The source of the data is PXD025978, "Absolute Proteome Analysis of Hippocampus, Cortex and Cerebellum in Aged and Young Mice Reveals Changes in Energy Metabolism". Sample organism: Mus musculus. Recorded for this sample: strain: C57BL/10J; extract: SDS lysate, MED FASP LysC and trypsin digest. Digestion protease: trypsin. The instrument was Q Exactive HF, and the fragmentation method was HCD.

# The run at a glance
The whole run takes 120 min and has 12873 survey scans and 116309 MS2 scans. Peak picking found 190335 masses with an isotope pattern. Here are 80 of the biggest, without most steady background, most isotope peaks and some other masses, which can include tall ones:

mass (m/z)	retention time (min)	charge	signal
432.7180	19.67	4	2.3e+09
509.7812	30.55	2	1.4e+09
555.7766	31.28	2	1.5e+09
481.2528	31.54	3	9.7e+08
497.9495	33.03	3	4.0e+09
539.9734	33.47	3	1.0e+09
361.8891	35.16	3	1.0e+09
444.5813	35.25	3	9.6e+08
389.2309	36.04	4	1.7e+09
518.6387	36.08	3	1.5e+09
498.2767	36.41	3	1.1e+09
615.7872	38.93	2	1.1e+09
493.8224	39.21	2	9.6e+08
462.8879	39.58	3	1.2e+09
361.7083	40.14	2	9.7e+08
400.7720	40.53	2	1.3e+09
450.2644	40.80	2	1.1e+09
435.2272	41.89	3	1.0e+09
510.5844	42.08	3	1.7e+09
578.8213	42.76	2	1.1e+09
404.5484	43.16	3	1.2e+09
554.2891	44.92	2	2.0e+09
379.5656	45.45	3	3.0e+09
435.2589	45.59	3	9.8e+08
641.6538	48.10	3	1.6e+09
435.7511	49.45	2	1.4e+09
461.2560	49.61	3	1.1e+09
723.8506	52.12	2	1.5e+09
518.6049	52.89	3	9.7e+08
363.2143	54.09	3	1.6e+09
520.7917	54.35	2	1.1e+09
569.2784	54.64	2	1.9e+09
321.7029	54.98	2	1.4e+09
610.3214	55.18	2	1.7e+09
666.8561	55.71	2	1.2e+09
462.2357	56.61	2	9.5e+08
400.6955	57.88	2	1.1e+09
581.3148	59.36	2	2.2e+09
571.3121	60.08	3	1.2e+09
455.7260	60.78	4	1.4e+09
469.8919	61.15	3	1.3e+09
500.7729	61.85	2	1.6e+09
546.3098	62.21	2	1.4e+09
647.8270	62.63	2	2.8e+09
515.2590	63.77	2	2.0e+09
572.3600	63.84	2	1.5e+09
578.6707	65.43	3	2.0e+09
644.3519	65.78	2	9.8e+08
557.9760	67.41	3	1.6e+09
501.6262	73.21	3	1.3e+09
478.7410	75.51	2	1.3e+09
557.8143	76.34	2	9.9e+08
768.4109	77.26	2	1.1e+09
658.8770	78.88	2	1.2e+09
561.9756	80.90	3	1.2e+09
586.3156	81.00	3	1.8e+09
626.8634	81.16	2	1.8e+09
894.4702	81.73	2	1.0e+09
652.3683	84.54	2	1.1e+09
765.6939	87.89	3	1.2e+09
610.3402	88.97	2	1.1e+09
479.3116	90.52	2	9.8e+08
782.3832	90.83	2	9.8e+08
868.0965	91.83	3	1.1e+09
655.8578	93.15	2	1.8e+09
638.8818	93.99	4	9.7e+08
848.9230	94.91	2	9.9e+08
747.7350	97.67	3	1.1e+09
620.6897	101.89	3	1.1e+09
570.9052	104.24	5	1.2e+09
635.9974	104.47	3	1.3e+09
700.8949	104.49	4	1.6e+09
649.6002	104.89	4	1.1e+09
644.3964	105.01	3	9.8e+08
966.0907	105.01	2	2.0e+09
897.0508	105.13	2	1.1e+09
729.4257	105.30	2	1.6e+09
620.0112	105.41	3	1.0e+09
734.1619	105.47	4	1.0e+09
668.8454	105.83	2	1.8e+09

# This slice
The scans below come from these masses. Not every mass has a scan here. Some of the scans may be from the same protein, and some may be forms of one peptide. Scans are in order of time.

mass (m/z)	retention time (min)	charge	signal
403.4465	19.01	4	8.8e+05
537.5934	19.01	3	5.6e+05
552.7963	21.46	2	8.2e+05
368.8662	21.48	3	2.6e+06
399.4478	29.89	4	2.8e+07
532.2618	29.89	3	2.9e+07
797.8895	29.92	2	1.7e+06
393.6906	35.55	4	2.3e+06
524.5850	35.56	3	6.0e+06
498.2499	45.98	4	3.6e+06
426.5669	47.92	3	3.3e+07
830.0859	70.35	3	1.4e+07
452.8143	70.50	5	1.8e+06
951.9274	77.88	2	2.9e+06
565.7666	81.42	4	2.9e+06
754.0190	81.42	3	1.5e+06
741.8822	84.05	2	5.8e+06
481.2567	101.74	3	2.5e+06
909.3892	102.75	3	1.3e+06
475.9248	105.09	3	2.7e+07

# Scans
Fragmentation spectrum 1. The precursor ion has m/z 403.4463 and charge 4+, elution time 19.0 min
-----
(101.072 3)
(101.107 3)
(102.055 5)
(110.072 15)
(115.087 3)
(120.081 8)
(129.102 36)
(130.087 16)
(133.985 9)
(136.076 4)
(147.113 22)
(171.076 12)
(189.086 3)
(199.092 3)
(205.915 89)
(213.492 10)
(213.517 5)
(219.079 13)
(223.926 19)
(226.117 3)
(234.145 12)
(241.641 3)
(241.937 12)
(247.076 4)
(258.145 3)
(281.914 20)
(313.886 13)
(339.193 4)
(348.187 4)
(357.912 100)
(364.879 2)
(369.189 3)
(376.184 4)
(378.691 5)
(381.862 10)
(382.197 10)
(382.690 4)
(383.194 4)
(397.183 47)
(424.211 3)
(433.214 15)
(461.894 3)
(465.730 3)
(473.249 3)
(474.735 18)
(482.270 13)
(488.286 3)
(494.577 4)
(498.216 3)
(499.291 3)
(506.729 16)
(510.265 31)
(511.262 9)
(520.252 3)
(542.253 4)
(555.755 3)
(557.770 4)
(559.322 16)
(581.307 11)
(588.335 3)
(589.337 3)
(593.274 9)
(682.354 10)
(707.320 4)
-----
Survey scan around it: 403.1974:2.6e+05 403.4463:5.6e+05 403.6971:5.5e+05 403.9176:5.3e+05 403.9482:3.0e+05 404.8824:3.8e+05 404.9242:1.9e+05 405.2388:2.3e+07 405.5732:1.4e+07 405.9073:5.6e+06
Annotation: 101.107 (immonium K); 102.055 (a1); 129.102 (y1-H2O); 130.087 (y1-NH3); 147.113 (y1); 199.092 (b3-H2O^2); 234.145 (y2); 348.187 (y3); 382.690 (y6^2); 397.183 (b3-H2O); 433.214 (y7^2); 474.735 (y8-CH4SO^2); 494.577 (y12^3); 498.216 (y8-NH3^2); 506.729 (y8^2); 510.265 (b4-H2O); 542.253 (y9^2); 557.770 (b9-H2O^2); 581.307 (b5-H2O); 682.354 (b6-CH4SO)
Proposed sequence: EERLAM(+15.99)TREMNSK (confidence 95%)

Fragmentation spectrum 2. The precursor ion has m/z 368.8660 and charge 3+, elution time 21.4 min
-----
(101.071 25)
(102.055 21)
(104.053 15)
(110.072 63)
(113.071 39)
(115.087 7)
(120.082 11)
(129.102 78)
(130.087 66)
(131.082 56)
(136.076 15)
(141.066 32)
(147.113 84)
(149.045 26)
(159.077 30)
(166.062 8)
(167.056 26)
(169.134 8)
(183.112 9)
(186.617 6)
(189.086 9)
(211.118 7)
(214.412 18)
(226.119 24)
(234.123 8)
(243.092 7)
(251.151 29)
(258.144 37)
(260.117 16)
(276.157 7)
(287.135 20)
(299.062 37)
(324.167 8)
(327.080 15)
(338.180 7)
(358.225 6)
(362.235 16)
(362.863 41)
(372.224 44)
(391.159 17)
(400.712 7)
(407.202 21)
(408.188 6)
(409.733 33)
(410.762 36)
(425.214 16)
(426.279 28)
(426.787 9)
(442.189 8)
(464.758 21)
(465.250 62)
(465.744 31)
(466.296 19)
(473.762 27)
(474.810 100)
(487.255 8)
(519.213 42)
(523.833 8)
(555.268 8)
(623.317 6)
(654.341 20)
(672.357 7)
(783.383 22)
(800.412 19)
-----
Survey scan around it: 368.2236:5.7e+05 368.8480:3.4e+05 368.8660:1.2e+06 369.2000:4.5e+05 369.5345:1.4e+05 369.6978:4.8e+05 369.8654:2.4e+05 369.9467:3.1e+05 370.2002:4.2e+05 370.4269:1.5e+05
Annotation: 101.071 (immonium Q); 102.055 (immonium E); 129.102 (y1-H2O); 130.087 (y1-NH3); 131.082 (a2); 141.066 (b2-H2O); 147.113 (y1); 159.077 (b2); 258.144 (y2-H2O); 276.157 (y2); 287.135 (b3); 358.225 (y6^2); 362.863 (parent-H2O^3); 409.733 (y7^2); 464.758 (y8-H2O^2); 465.250 (y8-NH3^2); 473.762 (y8^2)
Proposed sequence: GTQCARIVEK (confidence 99%)

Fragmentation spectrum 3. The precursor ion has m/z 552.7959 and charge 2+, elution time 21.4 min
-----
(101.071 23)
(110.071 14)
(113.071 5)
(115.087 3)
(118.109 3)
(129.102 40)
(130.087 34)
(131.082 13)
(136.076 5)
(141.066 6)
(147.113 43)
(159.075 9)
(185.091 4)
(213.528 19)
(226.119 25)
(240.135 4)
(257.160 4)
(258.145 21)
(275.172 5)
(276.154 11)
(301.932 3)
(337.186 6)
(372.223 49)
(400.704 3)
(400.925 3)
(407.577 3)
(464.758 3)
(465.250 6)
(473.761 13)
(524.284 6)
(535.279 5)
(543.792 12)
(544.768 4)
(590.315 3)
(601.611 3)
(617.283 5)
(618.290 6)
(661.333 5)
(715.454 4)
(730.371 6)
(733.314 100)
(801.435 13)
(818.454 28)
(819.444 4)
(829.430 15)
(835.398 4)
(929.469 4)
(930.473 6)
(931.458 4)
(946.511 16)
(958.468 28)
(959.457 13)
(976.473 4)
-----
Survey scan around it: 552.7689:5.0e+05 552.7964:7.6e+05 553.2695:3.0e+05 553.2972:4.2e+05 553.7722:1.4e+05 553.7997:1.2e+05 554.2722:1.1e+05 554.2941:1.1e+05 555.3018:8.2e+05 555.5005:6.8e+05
The same neutral mass as scan 2, in a different charge state and at about the same time. The peaks in common include that scan's b2, y1, y2 and y8^2.
Annotation: 101.071 (immonium Q); 129.102 (y1-H2O); 130.087 (y1-NH3); 131.082 (a2); 141.066 (b2-H2O); 147.113 (y1); 159.075 (b2); 258.145 (y2-H2O); 276.154 (y2); 464.758 (y8-H2O^2); 465.250 (y8-NH3^2); 473.761 (y8^2); 524.284 (y9^2); 543.792 (parent-H2O^2); 617.283 (b6); 715.454 (y6); 730.371 (b7); 801.435 (y7-NH3); 818.454 (y7); 829.430 (b8); 929.469 (y8-NH3); 946.511 (y8); 958.468 (b9)
Proposed sequence: GTQCARIVEK (confidence 99%)

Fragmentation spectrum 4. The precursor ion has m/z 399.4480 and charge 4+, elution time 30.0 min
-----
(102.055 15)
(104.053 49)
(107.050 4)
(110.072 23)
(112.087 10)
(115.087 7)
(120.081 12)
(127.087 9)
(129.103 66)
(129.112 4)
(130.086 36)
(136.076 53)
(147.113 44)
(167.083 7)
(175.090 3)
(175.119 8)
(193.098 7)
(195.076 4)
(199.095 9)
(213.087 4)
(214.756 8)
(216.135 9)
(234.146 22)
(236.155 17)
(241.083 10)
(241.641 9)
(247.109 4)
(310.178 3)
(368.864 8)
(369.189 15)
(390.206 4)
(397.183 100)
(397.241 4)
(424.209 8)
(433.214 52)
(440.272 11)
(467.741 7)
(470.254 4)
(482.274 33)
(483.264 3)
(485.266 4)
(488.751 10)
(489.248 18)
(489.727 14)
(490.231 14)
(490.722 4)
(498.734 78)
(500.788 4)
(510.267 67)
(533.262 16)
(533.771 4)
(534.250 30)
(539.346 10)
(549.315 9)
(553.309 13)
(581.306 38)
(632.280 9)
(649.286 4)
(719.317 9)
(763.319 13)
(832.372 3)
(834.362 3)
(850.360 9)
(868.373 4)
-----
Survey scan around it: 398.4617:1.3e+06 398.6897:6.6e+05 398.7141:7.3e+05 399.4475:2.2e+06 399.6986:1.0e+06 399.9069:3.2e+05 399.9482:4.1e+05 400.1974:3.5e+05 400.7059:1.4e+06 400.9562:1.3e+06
Compared with scan 1, the neutral mass is about 15.99 Da lighter. Shared peaks include that scan's y1, y2 and y7^2. Moved by the same mass, divided by the ion's charge: scan 1's y8^2 to 498.734, y9^2 to 534.250, y12^3 to 489.248.
Annotation: 102.055 (a1); 104.053 (immonium M); 112.087 (immonium R-NH3); 129.103 (y1-H2O); 129.112 (immonium R); 130.086 (y1-NH3); 147.113 (y1); 199.095 (b3-H2O^2); 216.135 (y2-H2O); 234.146 (y2); 241.083 (b2-H2O); 397.183 (b3-H2O); 424.209 (y7-H2O^2); 433.214 (y7^2); 489.248 (y12^3); 489.727 (y8-H2O^2); 490.231 (y8-H2O^2 M+1); 498.734 (y8^2); 510.267 (b4-H2O); 534.250 (y9^2); 581.306 (b5-H2O)
Proposed sequence: EERLAMTREMNSK (confidence 99%)

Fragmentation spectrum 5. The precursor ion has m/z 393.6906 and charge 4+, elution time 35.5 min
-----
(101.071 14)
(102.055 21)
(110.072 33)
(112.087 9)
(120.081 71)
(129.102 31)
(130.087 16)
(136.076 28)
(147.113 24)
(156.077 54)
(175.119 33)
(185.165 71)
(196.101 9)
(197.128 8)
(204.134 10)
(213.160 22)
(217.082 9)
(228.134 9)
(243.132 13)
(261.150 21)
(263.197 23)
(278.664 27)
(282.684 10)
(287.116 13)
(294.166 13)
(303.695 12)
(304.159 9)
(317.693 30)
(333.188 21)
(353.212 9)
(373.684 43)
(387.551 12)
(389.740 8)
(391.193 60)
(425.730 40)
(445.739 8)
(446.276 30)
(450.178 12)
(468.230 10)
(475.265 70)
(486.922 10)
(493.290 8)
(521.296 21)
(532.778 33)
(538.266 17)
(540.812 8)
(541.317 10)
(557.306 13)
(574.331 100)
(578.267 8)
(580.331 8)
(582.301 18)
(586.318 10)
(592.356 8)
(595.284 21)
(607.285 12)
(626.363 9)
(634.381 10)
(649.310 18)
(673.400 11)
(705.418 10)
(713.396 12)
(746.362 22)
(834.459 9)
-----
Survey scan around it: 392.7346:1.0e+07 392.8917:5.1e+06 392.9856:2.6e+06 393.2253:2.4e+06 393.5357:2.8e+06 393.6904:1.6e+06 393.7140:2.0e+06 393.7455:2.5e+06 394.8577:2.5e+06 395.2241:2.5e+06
Annotation: 102.055 (immonium E); 110.072 (immonium H); 112.087 (immonium R-NH3); 136.076 (immonium Y); 156.077 (y1); 261.150 (b4^2); 287.116 (y2); 294.166 (b2); 317.693 (b5^2); 353.212 (b6^2); 450.178 (y3); 521.296 (b4); 634.381 (b5); 705.418 (b6); 834.459 (b7)
Proposed sequence: RHLNLAENSSYMH (confidence 99%)

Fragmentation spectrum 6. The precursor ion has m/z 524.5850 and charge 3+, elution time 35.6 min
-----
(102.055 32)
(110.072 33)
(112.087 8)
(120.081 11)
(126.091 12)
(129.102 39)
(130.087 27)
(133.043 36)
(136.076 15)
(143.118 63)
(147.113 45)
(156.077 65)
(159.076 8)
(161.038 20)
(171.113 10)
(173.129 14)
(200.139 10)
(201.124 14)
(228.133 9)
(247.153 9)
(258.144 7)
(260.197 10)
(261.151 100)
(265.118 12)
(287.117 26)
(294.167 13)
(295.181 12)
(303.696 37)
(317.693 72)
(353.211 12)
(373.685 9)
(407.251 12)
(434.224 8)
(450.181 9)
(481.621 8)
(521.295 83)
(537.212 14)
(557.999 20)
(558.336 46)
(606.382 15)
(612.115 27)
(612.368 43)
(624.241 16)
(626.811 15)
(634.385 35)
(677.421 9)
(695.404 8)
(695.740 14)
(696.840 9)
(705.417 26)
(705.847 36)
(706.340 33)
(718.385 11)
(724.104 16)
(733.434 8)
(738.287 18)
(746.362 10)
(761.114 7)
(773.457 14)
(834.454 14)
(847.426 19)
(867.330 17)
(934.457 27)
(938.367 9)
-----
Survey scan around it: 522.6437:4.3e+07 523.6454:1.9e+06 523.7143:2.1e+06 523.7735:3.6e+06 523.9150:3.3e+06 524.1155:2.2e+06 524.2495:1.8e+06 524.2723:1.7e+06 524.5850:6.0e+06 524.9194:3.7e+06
Same neutral mass as scan 5, in a different charge state and at about the same time. Shared peaks include that scan's b5, b5^2, b6, b6^2, b7, y1, y2 and y3.
Annotation: 102.055 (immonium E); 110.072 (immonium H); 112.087 (immonium R-NH3); 136.076 (immonium Y); 156.077 (y1); 200.139 (int(LN-CO)); 228.133 (int(LN)); 261.151 (b4^2); 287.117 (y2); 294.167 (b2); 317.693 (b5^2); 353.211 (b6^2); 407.251 (b3); 450.181 (y3); 521.295 (b4); 537.212 (y4); 606.382 (a5); 624.241 (y5); 634.385 (b5); 677.421 (a6); 705.417 (b6); 738.287 (y6); 834.454 (b7); 867.330 (y7); 938.367 (y8)
Proposed sequence: RHLNLAENSSYMH (confidence 99%)

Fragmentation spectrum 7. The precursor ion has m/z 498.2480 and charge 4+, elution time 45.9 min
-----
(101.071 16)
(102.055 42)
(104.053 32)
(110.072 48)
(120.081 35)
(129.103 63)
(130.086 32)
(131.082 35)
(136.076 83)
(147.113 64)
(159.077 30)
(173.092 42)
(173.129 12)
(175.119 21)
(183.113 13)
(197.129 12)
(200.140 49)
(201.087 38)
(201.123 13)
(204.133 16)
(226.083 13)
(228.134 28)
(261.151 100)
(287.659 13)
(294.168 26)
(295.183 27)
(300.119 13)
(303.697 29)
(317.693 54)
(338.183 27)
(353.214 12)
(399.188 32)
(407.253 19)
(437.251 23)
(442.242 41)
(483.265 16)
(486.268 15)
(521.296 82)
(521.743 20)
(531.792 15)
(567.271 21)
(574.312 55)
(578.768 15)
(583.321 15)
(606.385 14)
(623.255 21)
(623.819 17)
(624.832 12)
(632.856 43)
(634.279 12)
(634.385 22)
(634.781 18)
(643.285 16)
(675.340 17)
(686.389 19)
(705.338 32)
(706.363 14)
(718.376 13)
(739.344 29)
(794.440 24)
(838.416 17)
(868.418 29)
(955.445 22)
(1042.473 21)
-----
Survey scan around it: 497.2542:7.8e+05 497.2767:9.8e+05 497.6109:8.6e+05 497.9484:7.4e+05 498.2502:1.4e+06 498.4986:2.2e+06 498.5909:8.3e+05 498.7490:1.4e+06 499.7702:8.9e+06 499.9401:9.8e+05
Against scan 5, this peptide measures about 418.23 Da heavier. The peaks in common include scan 5's b2, b4, b4^2, b5, b5^2 and b6^2. Shifted by that mass: scan 5's y1 to 574.312 (y4 here), y3 to 868.418 (y6 here).
Annotation: 102.055 (immonium E); 104.053 (immonium M); 110.072 (immonium H); 136.076 (immonium Y); 173.092 (int(AE-CO)); 175.119 (y1); 200.140 (int(LN-CO)); 201.087 (int(AE)); 204.133 (b3^2); 228.134 (int(LN)); 261.151 (b4^2); 287.659 (y4^2); 294.168 (b2); 317.693 (b5^2); 338.183 (y2); 353.214 (b6^2); 407.253 (b3); 437.251 (y3); 521.296 (b4); 521.743 (y8^2); 574.312 (y4); 578.768 (y9^2); 606.385 (a5); 634.279 (y10-H2O^2); 634.385 (b5); 634.781 (y10-NH3^2); 643.285 (y10^2); 868.418 (y6); 955.445 (y7); 1042.473 (y8)
Proposed sequence: RHLNLAENSSYMHVYR (confidence 99%)

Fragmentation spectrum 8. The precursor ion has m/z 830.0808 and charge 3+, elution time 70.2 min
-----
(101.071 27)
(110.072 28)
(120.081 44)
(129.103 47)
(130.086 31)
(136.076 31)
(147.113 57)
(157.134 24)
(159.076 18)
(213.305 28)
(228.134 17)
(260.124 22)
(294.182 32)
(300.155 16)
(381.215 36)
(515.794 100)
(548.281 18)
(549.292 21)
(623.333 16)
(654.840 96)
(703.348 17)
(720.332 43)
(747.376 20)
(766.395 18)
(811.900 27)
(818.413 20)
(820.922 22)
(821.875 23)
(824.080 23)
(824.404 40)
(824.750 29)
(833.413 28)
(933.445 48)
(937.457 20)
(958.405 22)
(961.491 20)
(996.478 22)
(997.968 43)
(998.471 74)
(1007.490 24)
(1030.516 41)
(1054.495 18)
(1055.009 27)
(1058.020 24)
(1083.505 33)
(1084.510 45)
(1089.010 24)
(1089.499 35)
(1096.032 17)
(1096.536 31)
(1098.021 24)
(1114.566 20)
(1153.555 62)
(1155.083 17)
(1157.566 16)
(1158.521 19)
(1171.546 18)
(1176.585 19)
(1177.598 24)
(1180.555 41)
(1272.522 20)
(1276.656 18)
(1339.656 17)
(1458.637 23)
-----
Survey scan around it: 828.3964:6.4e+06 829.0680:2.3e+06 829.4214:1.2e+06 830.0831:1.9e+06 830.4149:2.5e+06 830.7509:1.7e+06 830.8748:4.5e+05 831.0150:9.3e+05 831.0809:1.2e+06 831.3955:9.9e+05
Annotation: 101.071 (immonium Q); 120.081 (immonium F); 129.103 (a2); 130.086 (y1-NH3); 136.076 (immonium Y); 147.113 (y1); 294.182 (y2); 381.215 (y3); 515.794 (b9^2); 623.333 (y5); 654.840 (b11^2); 747.376 (b13^2); 811.900 (b14^2); 824.080 (parent-H2O^3); 824.404 (parent-NH3^3); 933.445 (b16^2); 997.968 (b17^2); 998.471 (b17^2 M+1); 1054.495 (b18^2); 1089.010 (b19-H2O^2); 1089.499 (b19-NH3^2); 1098.021 (b19^2); 1157.566 (y19-H2O^2); 1171.546 (b20^2); 1180.555 (y10); 1458.637 (y12)
Proposed sequence: GVRVRALYDYDGQEQDELSFK (confidence 90%)
Likely co-fragmented peptide: TGTLTTNRMTVVQSYLGDTHYK/3 at m/z 829.42, with 159.076 (b2); 260.124 (b3); 548.281 (y4); 720.332 (y6); 833.413 (y7); 996.478 (y8); 1083.505 (y9)

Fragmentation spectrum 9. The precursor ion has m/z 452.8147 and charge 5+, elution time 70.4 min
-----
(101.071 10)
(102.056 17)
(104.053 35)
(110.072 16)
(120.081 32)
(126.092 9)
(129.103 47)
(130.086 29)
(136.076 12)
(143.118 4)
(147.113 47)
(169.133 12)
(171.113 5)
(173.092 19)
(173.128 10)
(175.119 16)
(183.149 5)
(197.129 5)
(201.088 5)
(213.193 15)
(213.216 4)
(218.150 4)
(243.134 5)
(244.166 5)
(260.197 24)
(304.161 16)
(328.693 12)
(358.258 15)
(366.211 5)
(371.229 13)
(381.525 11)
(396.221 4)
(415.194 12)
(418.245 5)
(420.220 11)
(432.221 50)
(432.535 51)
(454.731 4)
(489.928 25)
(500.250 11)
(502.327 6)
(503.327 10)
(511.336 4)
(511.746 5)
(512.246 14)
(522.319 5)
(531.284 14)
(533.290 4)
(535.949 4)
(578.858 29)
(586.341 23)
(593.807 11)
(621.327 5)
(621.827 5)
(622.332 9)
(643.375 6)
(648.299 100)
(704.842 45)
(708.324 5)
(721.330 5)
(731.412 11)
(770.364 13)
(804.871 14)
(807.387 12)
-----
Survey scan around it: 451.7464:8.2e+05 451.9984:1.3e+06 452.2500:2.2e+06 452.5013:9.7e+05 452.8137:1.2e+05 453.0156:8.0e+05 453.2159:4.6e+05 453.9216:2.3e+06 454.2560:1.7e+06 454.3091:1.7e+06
Annotation: 101.071 (immonium Q); 102.056 (immonium E); 104.053 (immonium M); 110.072 (immonium H); 175.119 (y1); 304.161 (y2); 415.194 (y3-NH3); 432.221 (y3); 432.535 (b11^3); 500.250 (b4); 531.284 (y4); 648.299 (b11^2); 704.842 (b12^2); 721.330 (y6); 770.364 (b13^2); 804.871 (b14-H2O^2)
Proposed sequence: RIDDGHRLCNDLMSCVQER (confidence 90%)

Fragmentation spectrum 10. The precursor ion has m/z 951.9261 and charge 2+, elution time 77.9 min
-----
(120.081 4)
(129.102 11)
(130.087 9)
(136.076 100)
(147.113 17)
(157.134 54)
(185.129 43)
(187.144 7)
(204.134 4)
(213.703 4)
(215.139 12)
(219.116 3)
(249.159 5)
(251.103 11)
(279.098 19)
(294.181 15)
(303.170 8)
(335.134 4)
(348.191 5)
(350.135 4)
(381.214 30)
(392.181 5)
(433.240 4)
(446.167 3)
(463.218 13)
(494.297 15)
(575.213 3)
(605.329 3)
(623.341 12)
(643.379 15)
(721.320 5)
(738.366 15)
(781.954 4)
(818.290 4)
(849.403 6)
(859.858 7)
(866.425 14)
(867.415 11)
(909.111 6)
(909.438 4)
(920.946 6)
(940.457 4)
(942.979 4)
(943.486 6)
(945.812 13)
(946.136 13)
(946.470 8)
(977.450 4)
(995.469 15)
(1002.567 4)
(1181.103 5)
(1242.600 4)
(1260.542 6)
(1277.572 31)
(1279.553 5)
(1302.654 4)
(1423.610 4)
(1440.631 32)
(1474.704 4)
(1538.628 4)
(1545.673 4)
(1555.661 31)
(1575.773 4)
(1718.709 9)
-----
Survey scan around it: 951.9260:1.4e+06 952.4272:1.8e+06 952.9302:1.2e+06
Relative to scan 8, the neutral mass is about 585.38 Da lighter. The peaks in common include scan 8's y1, y2, y3 and y5.
Annotation: 120.081 (immonium F); 129.102 (y1-H2O); 130.087 (y1-NH3); 136.076 (immonium Y); 147.113 (y1); 157.134 (a2); 185.129 (b2); 251.103 (int(YD-CO)); 279.098 (int(YD)); 294.181 (y2); 348.191 (b3); 381.214 (y3); 392.181 (int(LYD)); 446.167 (int(YD(-18.01)GQ)); 463.218 (b4); 494.297 (y4); 605.329 (y5-H2O); 623.341 (y5); 738.366 (y6); 849.403 (y7-NH3); 859.858 (y14^2); 866.425 (y7); 977.450 (y8-H2O); 995.469 (y8); 1260.542 (y11-NH3); 1277.572 (y11); 1423.610 (y12-NH3); 1440.631 (y12); 1538.628 (y13-NH3); 1555.661 (y13); 1718.709 (y14)
Proposed sequence: ALYDYD(-18.01)GQEQDELSFK (confidence 85%)

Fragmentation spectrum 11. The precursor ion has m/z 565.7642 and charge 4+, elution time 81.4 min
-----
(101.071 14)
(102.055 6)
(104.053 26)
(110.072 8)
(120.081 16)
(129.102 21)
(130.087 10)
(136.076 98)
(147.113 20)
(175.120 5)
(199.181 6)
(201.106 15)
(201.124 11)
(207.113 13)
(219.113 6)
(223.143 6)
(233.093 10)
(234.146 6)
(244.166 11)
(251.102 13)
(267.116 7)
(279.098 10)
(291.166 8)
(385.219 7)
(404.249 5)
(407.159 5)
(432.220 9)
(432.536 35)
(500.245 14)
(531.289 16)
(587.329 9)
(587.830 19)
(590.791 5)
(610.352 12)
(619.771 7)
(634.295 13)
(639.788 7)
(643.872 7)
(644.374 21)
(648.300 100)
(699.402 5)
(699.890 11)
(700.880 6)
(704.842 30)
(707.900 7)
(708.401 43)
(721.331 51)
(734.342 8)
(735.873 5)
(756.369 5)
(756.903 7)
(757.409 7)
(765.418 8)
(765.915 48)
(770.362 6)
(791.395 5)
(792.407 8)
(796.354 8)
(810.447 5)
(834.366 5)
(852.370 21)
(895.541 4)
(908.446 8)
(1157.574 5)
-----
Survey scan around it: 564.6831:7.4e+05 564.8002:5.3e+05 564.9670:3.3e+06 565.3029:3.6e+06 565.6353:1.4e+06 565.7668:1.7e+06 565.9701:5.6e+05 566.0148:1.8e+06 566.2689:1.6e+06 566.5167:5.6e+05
Same neutral mass as scan 9, at another charge, but 11 min later. Shared peaks include scan 9's b11^2, b11^3, b12^2, b13^2, y1, y3, y4 and y6.
Annotation: 101.071 (immonium Q); 102.055 (immonium E); 104.053 (immonium M); 110.072 (immonium H); 175.120 (y1); 385.219 (b3); 432.220 (y3); 432.536 (b11^3); 500.245 (b4); 531.289 (y4); 590.791 (b10^2); 634.295 (y5); 639.788 (b11-NH3^2); 648.300 (b11^2); 704.842 (b12^2); 721.331 (y6); 770.362 (b13^2); 834.366 (y7-H2O); 852.370 (y7)
Proposed sequence: RIDDGHRLCNDLMSCVQER (confidence 99%)

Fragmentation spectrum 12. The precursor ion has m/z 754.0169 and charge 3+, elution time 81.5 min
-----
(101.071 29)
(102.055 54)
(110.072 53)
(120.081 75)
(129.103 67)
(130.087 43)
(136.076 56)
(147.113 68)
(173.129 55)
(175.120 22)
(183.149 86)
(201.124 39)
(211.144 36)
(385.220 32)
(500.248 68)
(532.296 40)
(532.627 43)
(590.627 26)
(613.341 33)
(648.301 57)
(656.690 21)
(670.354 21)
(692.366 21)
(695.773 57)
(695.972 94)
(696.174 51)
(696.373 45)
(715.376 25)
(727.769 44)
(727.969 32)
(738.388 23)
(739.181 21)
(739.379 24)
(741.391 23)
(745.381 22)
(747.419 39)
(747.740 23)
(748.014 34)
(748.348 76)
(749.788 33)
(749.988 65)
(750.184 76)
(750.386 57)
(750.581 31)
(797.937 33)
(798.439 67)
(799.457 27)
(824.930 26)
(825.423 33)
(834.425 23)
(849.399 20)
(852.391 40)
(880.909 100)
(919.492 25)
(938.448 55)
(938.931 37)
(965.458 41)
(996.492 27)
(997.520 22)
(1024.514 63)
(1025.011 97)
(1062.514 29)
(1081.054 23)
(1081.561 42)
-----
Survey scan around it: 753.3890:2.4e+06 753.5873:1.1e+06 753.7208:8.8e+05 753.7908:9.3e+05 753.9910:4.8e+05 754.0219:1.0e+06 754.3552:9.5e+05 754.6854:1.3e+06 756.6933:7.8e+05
The same neutral mass as scan 11, in a different charge state and at about the same time. Recurring here: that scan's b3, b4, b11^2 and y1.
Annotation: 101.071 (immonium Q); 102.055 (immonium E); 110.072 (immonium H); 175.120 (y1); 385.220 (b3); 500.248 (b4); 648.301 (b11^2); 748.014 (parent-H2O^3); 748.348 (parent-NH3^3); 852.391 (y14^2); 880.909 (y15^2); 965.458 (y8)
Proposed sequence: RIDDGHRLCNDLMSCVQER (confidence 90%)

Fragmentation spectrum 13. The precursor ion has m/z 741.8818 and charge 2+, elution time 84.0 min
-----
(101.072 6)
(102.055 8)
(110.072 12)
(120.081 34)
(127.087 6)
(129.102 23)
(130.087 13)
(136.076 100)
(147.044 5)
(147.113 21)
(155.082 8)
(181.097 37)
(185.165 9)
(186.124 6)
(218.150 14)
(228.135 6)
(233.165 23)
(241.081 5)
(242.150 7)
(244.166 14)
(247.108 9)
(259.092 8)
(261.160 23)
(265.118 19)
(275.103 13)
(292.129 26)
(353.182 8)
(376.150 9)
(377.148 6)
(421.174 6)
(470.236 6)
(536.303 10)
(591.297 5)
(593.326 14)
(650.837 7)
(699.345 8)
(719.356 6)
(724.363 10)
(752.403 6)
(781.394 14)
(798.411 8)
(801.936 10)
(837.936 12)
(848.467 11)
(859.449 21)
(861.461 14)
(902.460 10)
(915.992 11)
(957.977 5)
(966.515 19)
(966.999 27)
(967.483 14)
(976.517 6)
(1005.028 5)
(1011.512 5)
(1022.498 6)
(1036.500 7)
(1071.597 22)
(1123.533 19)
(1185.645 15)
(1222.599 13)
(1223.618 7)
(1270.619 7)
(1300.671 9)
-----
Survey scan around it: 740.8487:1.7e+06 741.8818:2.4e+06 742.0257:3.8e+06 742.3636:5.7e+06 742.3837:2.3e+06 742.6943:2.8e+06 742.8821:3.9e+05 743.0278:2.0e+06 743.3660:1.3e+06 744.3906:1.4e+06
Annotation: 101.072 (immonium Q); 102.055 (immonium E); 120.081 (immonium F); 129.102 (y1-H2O); 130.087 (y1-NH3); 147.113 (y1); 233.165 (a2); 261.160 (b2); 591.297 (y5); 719.356 (y6); 1036.500 (y9); 1123.533 (y10); 1222.599 (y11)
Proposed sequence: LFVSCTIQSIDEK (confidence 99%)
Likely co-fragmented peptide: YQEELNFDNPLGMRGEIAK/3 at m/z 742.03, with 218.150 (y2); 292.129 (b2); 421.174 (b3); 861.461 (y8); 1071.597 (y10); 1185.645 (y11); 1300.671 (y12)

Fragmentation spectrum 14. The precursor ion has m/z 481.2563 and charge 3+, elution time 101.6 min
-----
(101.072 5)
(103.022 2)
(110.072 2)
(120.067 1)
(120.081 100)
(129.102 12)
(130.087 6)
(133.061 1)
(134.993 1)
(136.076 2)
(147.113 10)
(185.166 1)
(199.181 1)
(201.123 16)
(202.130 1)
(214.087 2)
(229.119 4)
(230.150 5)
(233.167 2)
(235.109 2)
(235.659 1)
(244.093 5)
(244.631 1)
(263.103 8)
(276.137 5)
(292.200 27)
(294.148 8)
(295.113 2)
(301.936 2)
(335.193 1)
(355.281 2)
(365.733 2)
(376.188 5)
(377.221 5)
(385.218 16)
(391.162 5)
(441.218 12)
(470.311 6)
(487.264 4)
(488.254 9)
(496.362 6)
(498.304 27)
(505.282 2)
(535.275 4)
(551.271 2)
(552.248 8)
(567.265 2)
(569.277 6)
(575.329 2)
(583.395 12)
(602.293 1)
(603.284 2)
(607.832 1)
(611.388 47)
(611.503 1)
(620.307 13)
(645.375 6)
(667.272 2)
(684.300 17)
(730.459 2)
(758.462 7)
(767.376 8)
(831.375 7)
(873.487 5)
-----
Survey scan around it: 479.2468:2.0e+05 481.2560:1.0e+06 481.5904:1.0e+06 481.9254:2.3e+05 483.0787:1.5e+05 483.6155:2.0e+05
Annotation: 101.072 (immonium Q); 120.081 (immonium F); 129.102 (y1-H2O); 130.087 (y1-NH3); 147.113 (y1); 201.123 (a2); 229.119 (b2); 230.150 (y2-CH4SO); 235.109 (int(FD-CO)); 244.093 (int(DQ)); 263.103 (int(FD)); 276.137 (y2-H2O); 294.148 (y2); 295.113 (int(FM(+15.99))); 376.188 (int(LFD)); 377.221 (y3-CH4SO); 385.218 (b3); 391.162 (int(FDQ)); 441.218 (y3); 470.311 (a4); 496.362 (int(LRLL)); 498.304 (b4); 552.248 (y4-NH3); 569.277 (y4); 583.395 (a5); 611.388 (b5); 620.307 (y5-CH4SO); 667.272 (y5-NH3); 684.300 (y5); 730.459 (a6); 758.462 (b6); 767.376 (y6-CH4SO); 831.375 (y6); 873.487 (b7)
Proposed sequence: DLRLLFDQFM(+15.99)K (confidence 99%)

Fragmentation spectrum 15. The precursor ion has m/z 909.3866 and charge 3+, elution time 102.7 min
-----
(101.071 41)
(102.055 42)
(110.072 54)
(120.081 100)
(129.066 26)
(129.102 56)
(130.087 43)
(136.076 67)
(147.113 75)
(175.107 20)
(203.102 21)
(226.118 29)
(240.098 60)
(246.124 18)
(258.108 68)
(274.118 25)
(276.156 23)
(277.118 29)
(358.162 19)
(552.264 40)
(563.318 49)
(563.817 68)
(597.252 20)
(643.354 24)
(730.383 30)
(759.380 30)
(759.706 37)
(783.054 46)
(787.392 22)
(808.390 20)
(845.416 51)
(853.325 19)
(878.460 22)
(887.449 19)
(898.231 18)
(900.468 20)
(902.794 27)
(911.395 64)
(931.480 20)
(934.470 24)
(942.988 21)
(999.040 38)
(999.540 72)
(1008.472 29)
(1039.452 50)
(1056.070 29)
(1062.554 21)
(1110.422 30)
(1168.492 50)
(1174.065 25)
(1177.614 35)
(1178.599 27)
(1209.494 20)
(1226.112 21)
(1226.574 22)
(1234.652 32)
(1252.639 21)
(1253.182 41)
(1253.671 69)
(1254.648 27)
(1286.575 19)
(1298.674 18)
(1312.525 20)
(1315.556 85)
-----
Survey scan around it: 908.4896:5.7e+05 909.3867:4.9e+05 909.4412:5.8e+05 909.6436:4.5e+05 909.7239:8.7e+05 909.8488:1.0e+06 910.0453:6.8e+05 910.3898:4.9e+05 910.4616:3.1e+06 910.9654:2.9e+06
Annotation: 101.071 (immonium Q); 102.055 (immonium E); 120.081 (immonium F); 129.102 (y1-H2O); 130.087 (y1-NH3); 136.076 (immonium Y); 147.113 (y1); 175.107 (a2); 203.102 (b2); 276.156 (y2); 552.264 (y4); 808.390 (y6); 911.395 (y7); 1039.452 (y8); 1168.492 (y9); 1312.525 (b11); 1315.556 (y10)
Proposed sequence: TTPQYM(+15.99)EGMEQVFEQCQQFEEK (confidence 55%); or TTPQYMEGM(+15.99)EQVFEQCQQFEEK (confidence 35%)
The fragments leave the site open.

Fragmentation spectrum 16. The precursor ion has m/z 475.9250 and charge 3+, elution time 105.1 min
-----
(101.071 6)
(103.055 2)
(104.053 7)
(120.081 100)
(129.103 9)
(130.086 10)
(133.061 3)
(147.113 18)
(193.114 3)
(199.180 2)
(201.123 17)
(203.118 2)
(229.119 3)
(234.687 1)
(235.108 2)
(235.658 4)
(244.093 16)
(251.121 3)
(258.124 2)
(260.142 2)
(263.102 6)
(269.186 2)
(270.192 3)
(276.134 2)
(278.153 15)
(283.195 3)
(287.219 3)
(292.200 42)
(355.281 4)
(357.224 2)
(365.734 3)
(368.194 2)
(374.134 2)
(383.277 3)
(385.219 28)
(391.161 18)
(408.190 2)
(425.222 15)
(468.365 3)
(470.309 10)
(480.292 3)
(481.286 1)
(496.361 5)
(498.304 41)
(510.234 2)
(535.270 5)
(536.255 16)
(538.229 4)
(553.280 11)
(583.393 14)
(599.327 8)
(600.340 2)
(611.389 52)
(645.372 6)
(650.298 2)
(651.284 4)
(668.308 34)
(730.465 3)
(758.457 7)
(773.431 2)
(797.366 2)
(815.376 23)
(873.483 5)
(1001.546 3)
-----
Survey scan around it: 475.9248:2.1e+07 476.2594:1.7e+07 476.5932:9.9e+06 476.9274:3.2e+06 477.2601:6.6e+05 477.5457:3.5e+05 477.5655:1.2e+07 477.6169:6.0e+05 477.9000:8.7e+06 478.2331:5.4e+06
Compared with scan 14, the neutral mass is about 15.99 Da lighter. Shared peaks include scan 14's b2, b3, b4, b5, b6, b7 and y1. Shifted by that mass: scan 14's y2 to 278.153, y3 to 425.222, y4 to 553.280, y5 to 668.308, y6 to 815.376.
Annotation: 101.071 (immonium Q); 104.053 (immonium M); 120.081 (immonium F); 129.103 (y1-H2O); 130.086 (y1-NH3); 147.113 (y1); 193.114 (b3^2); 201.123 (a2); 229.119 (b2); 235.108 (int(FD-CO)); 244.093 (int(DQ)); 260.142 (y2-H2O); 263.102 (int(FD)); 270.192 (int(LR)); 276.134 (int(QF)); 278.153 (y2); 357.224 (a3); 368.194 (b3-NH3); 383.277 (int(LRL)); 385.219 (b3); 391.161 (int(FDQ)); 408.190 (y6^2); 425.222 (y3); 470.309 (a4); 480.292 (b4-H2O); 496.361 (int(LRLL)); 498.304 (b4); 535.270 (y4-H2O); 536.255 (y4-NH3); 538.229 (int(FDQF)); 553.280 (y4); 583.393 (a5); 599.327 (y9^2); 611.389 (b5); 650.298 (y5-H2O); 651.284 (y5-NH3); 668.308 (y5); 730.465 (a6); 758.457 (b6); 797.366 (y6-H2O); 815.376 (y6); 873.483 (b7); 1001.546 (b8)
Proposed sequence: DLRLLFDQFMK (confidence 99%)

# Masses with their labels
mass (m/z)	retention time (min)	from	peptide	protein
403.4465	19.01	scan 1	EERLAM(+15.99)TREMNSK	Pacsin1
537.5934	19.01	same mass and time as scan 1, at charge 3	EERLAM(+15.99)TREMNSK	Pacsin1
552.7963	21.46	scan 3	GTQCARIVEK	Cmpk1
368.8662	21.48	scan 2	GTQCARIVEK	Cmpk1
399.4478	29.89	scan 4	EERLAMTREMNSK	Pacsin1
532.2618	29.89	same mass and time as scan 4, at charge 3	EERLAMTREMNSK	Pacsin1
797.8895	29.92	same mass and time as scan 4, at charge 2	EERLAMTREMNSK	Pacsin1
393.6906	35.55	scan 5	RHLNLAENSSYMH	Pacsin1
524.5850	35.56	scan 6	RHLNLAENSSYMH	Pacsin1
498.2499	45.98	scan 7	RHLNLAENSSYMHVYR	Pacsin1
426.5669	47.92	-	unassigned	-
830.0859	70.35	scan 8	GVRVRALYDYDGQEQDELSFK	Pacsin1
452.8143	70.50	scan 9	RIDDGHRLCNDLMSCVQER	Pacsin1
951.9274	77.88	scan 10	ALYDYD(-18.01)GQEQDELSFK	Pacsin1
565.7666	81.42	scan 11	RIDDGHRLCNDLMSCVQER	Pacsin1
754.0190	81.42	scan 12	RIDDGHRLCNDLMSCVQER	Pacsin1
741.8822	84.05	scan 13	LFVSCTIQSIDEK	Them4
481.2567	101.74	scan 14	DLRLLFDQFM(+15.99)K	Them4
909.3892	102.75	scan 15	TTPQYM(+15.99)EGMEQVFEQCQQFEEK (site uncertain)	Pacsin1
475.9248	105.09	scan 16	DLRLLFDQFMK	Them4

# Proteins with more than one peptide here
- Scans 1, 4, 5, 6, 7, 8, 9, 10, 11, 12 and 15: 7 peptides of Protein kinase C and casein kinase substrate in neurons protein 1 (Pacsin1, Q61644). These scans cover residues 28-46, 163-175, 216-237, 251-266 and 384-404 of its 441 residues.
- Scans 13, 14 and 16: 2 peptides of Acyl-coenzyme A thioesterase THEM4 (Them4, Q3UUI3). These scans cover residues 47-57 and 198-210 of its 230 residues.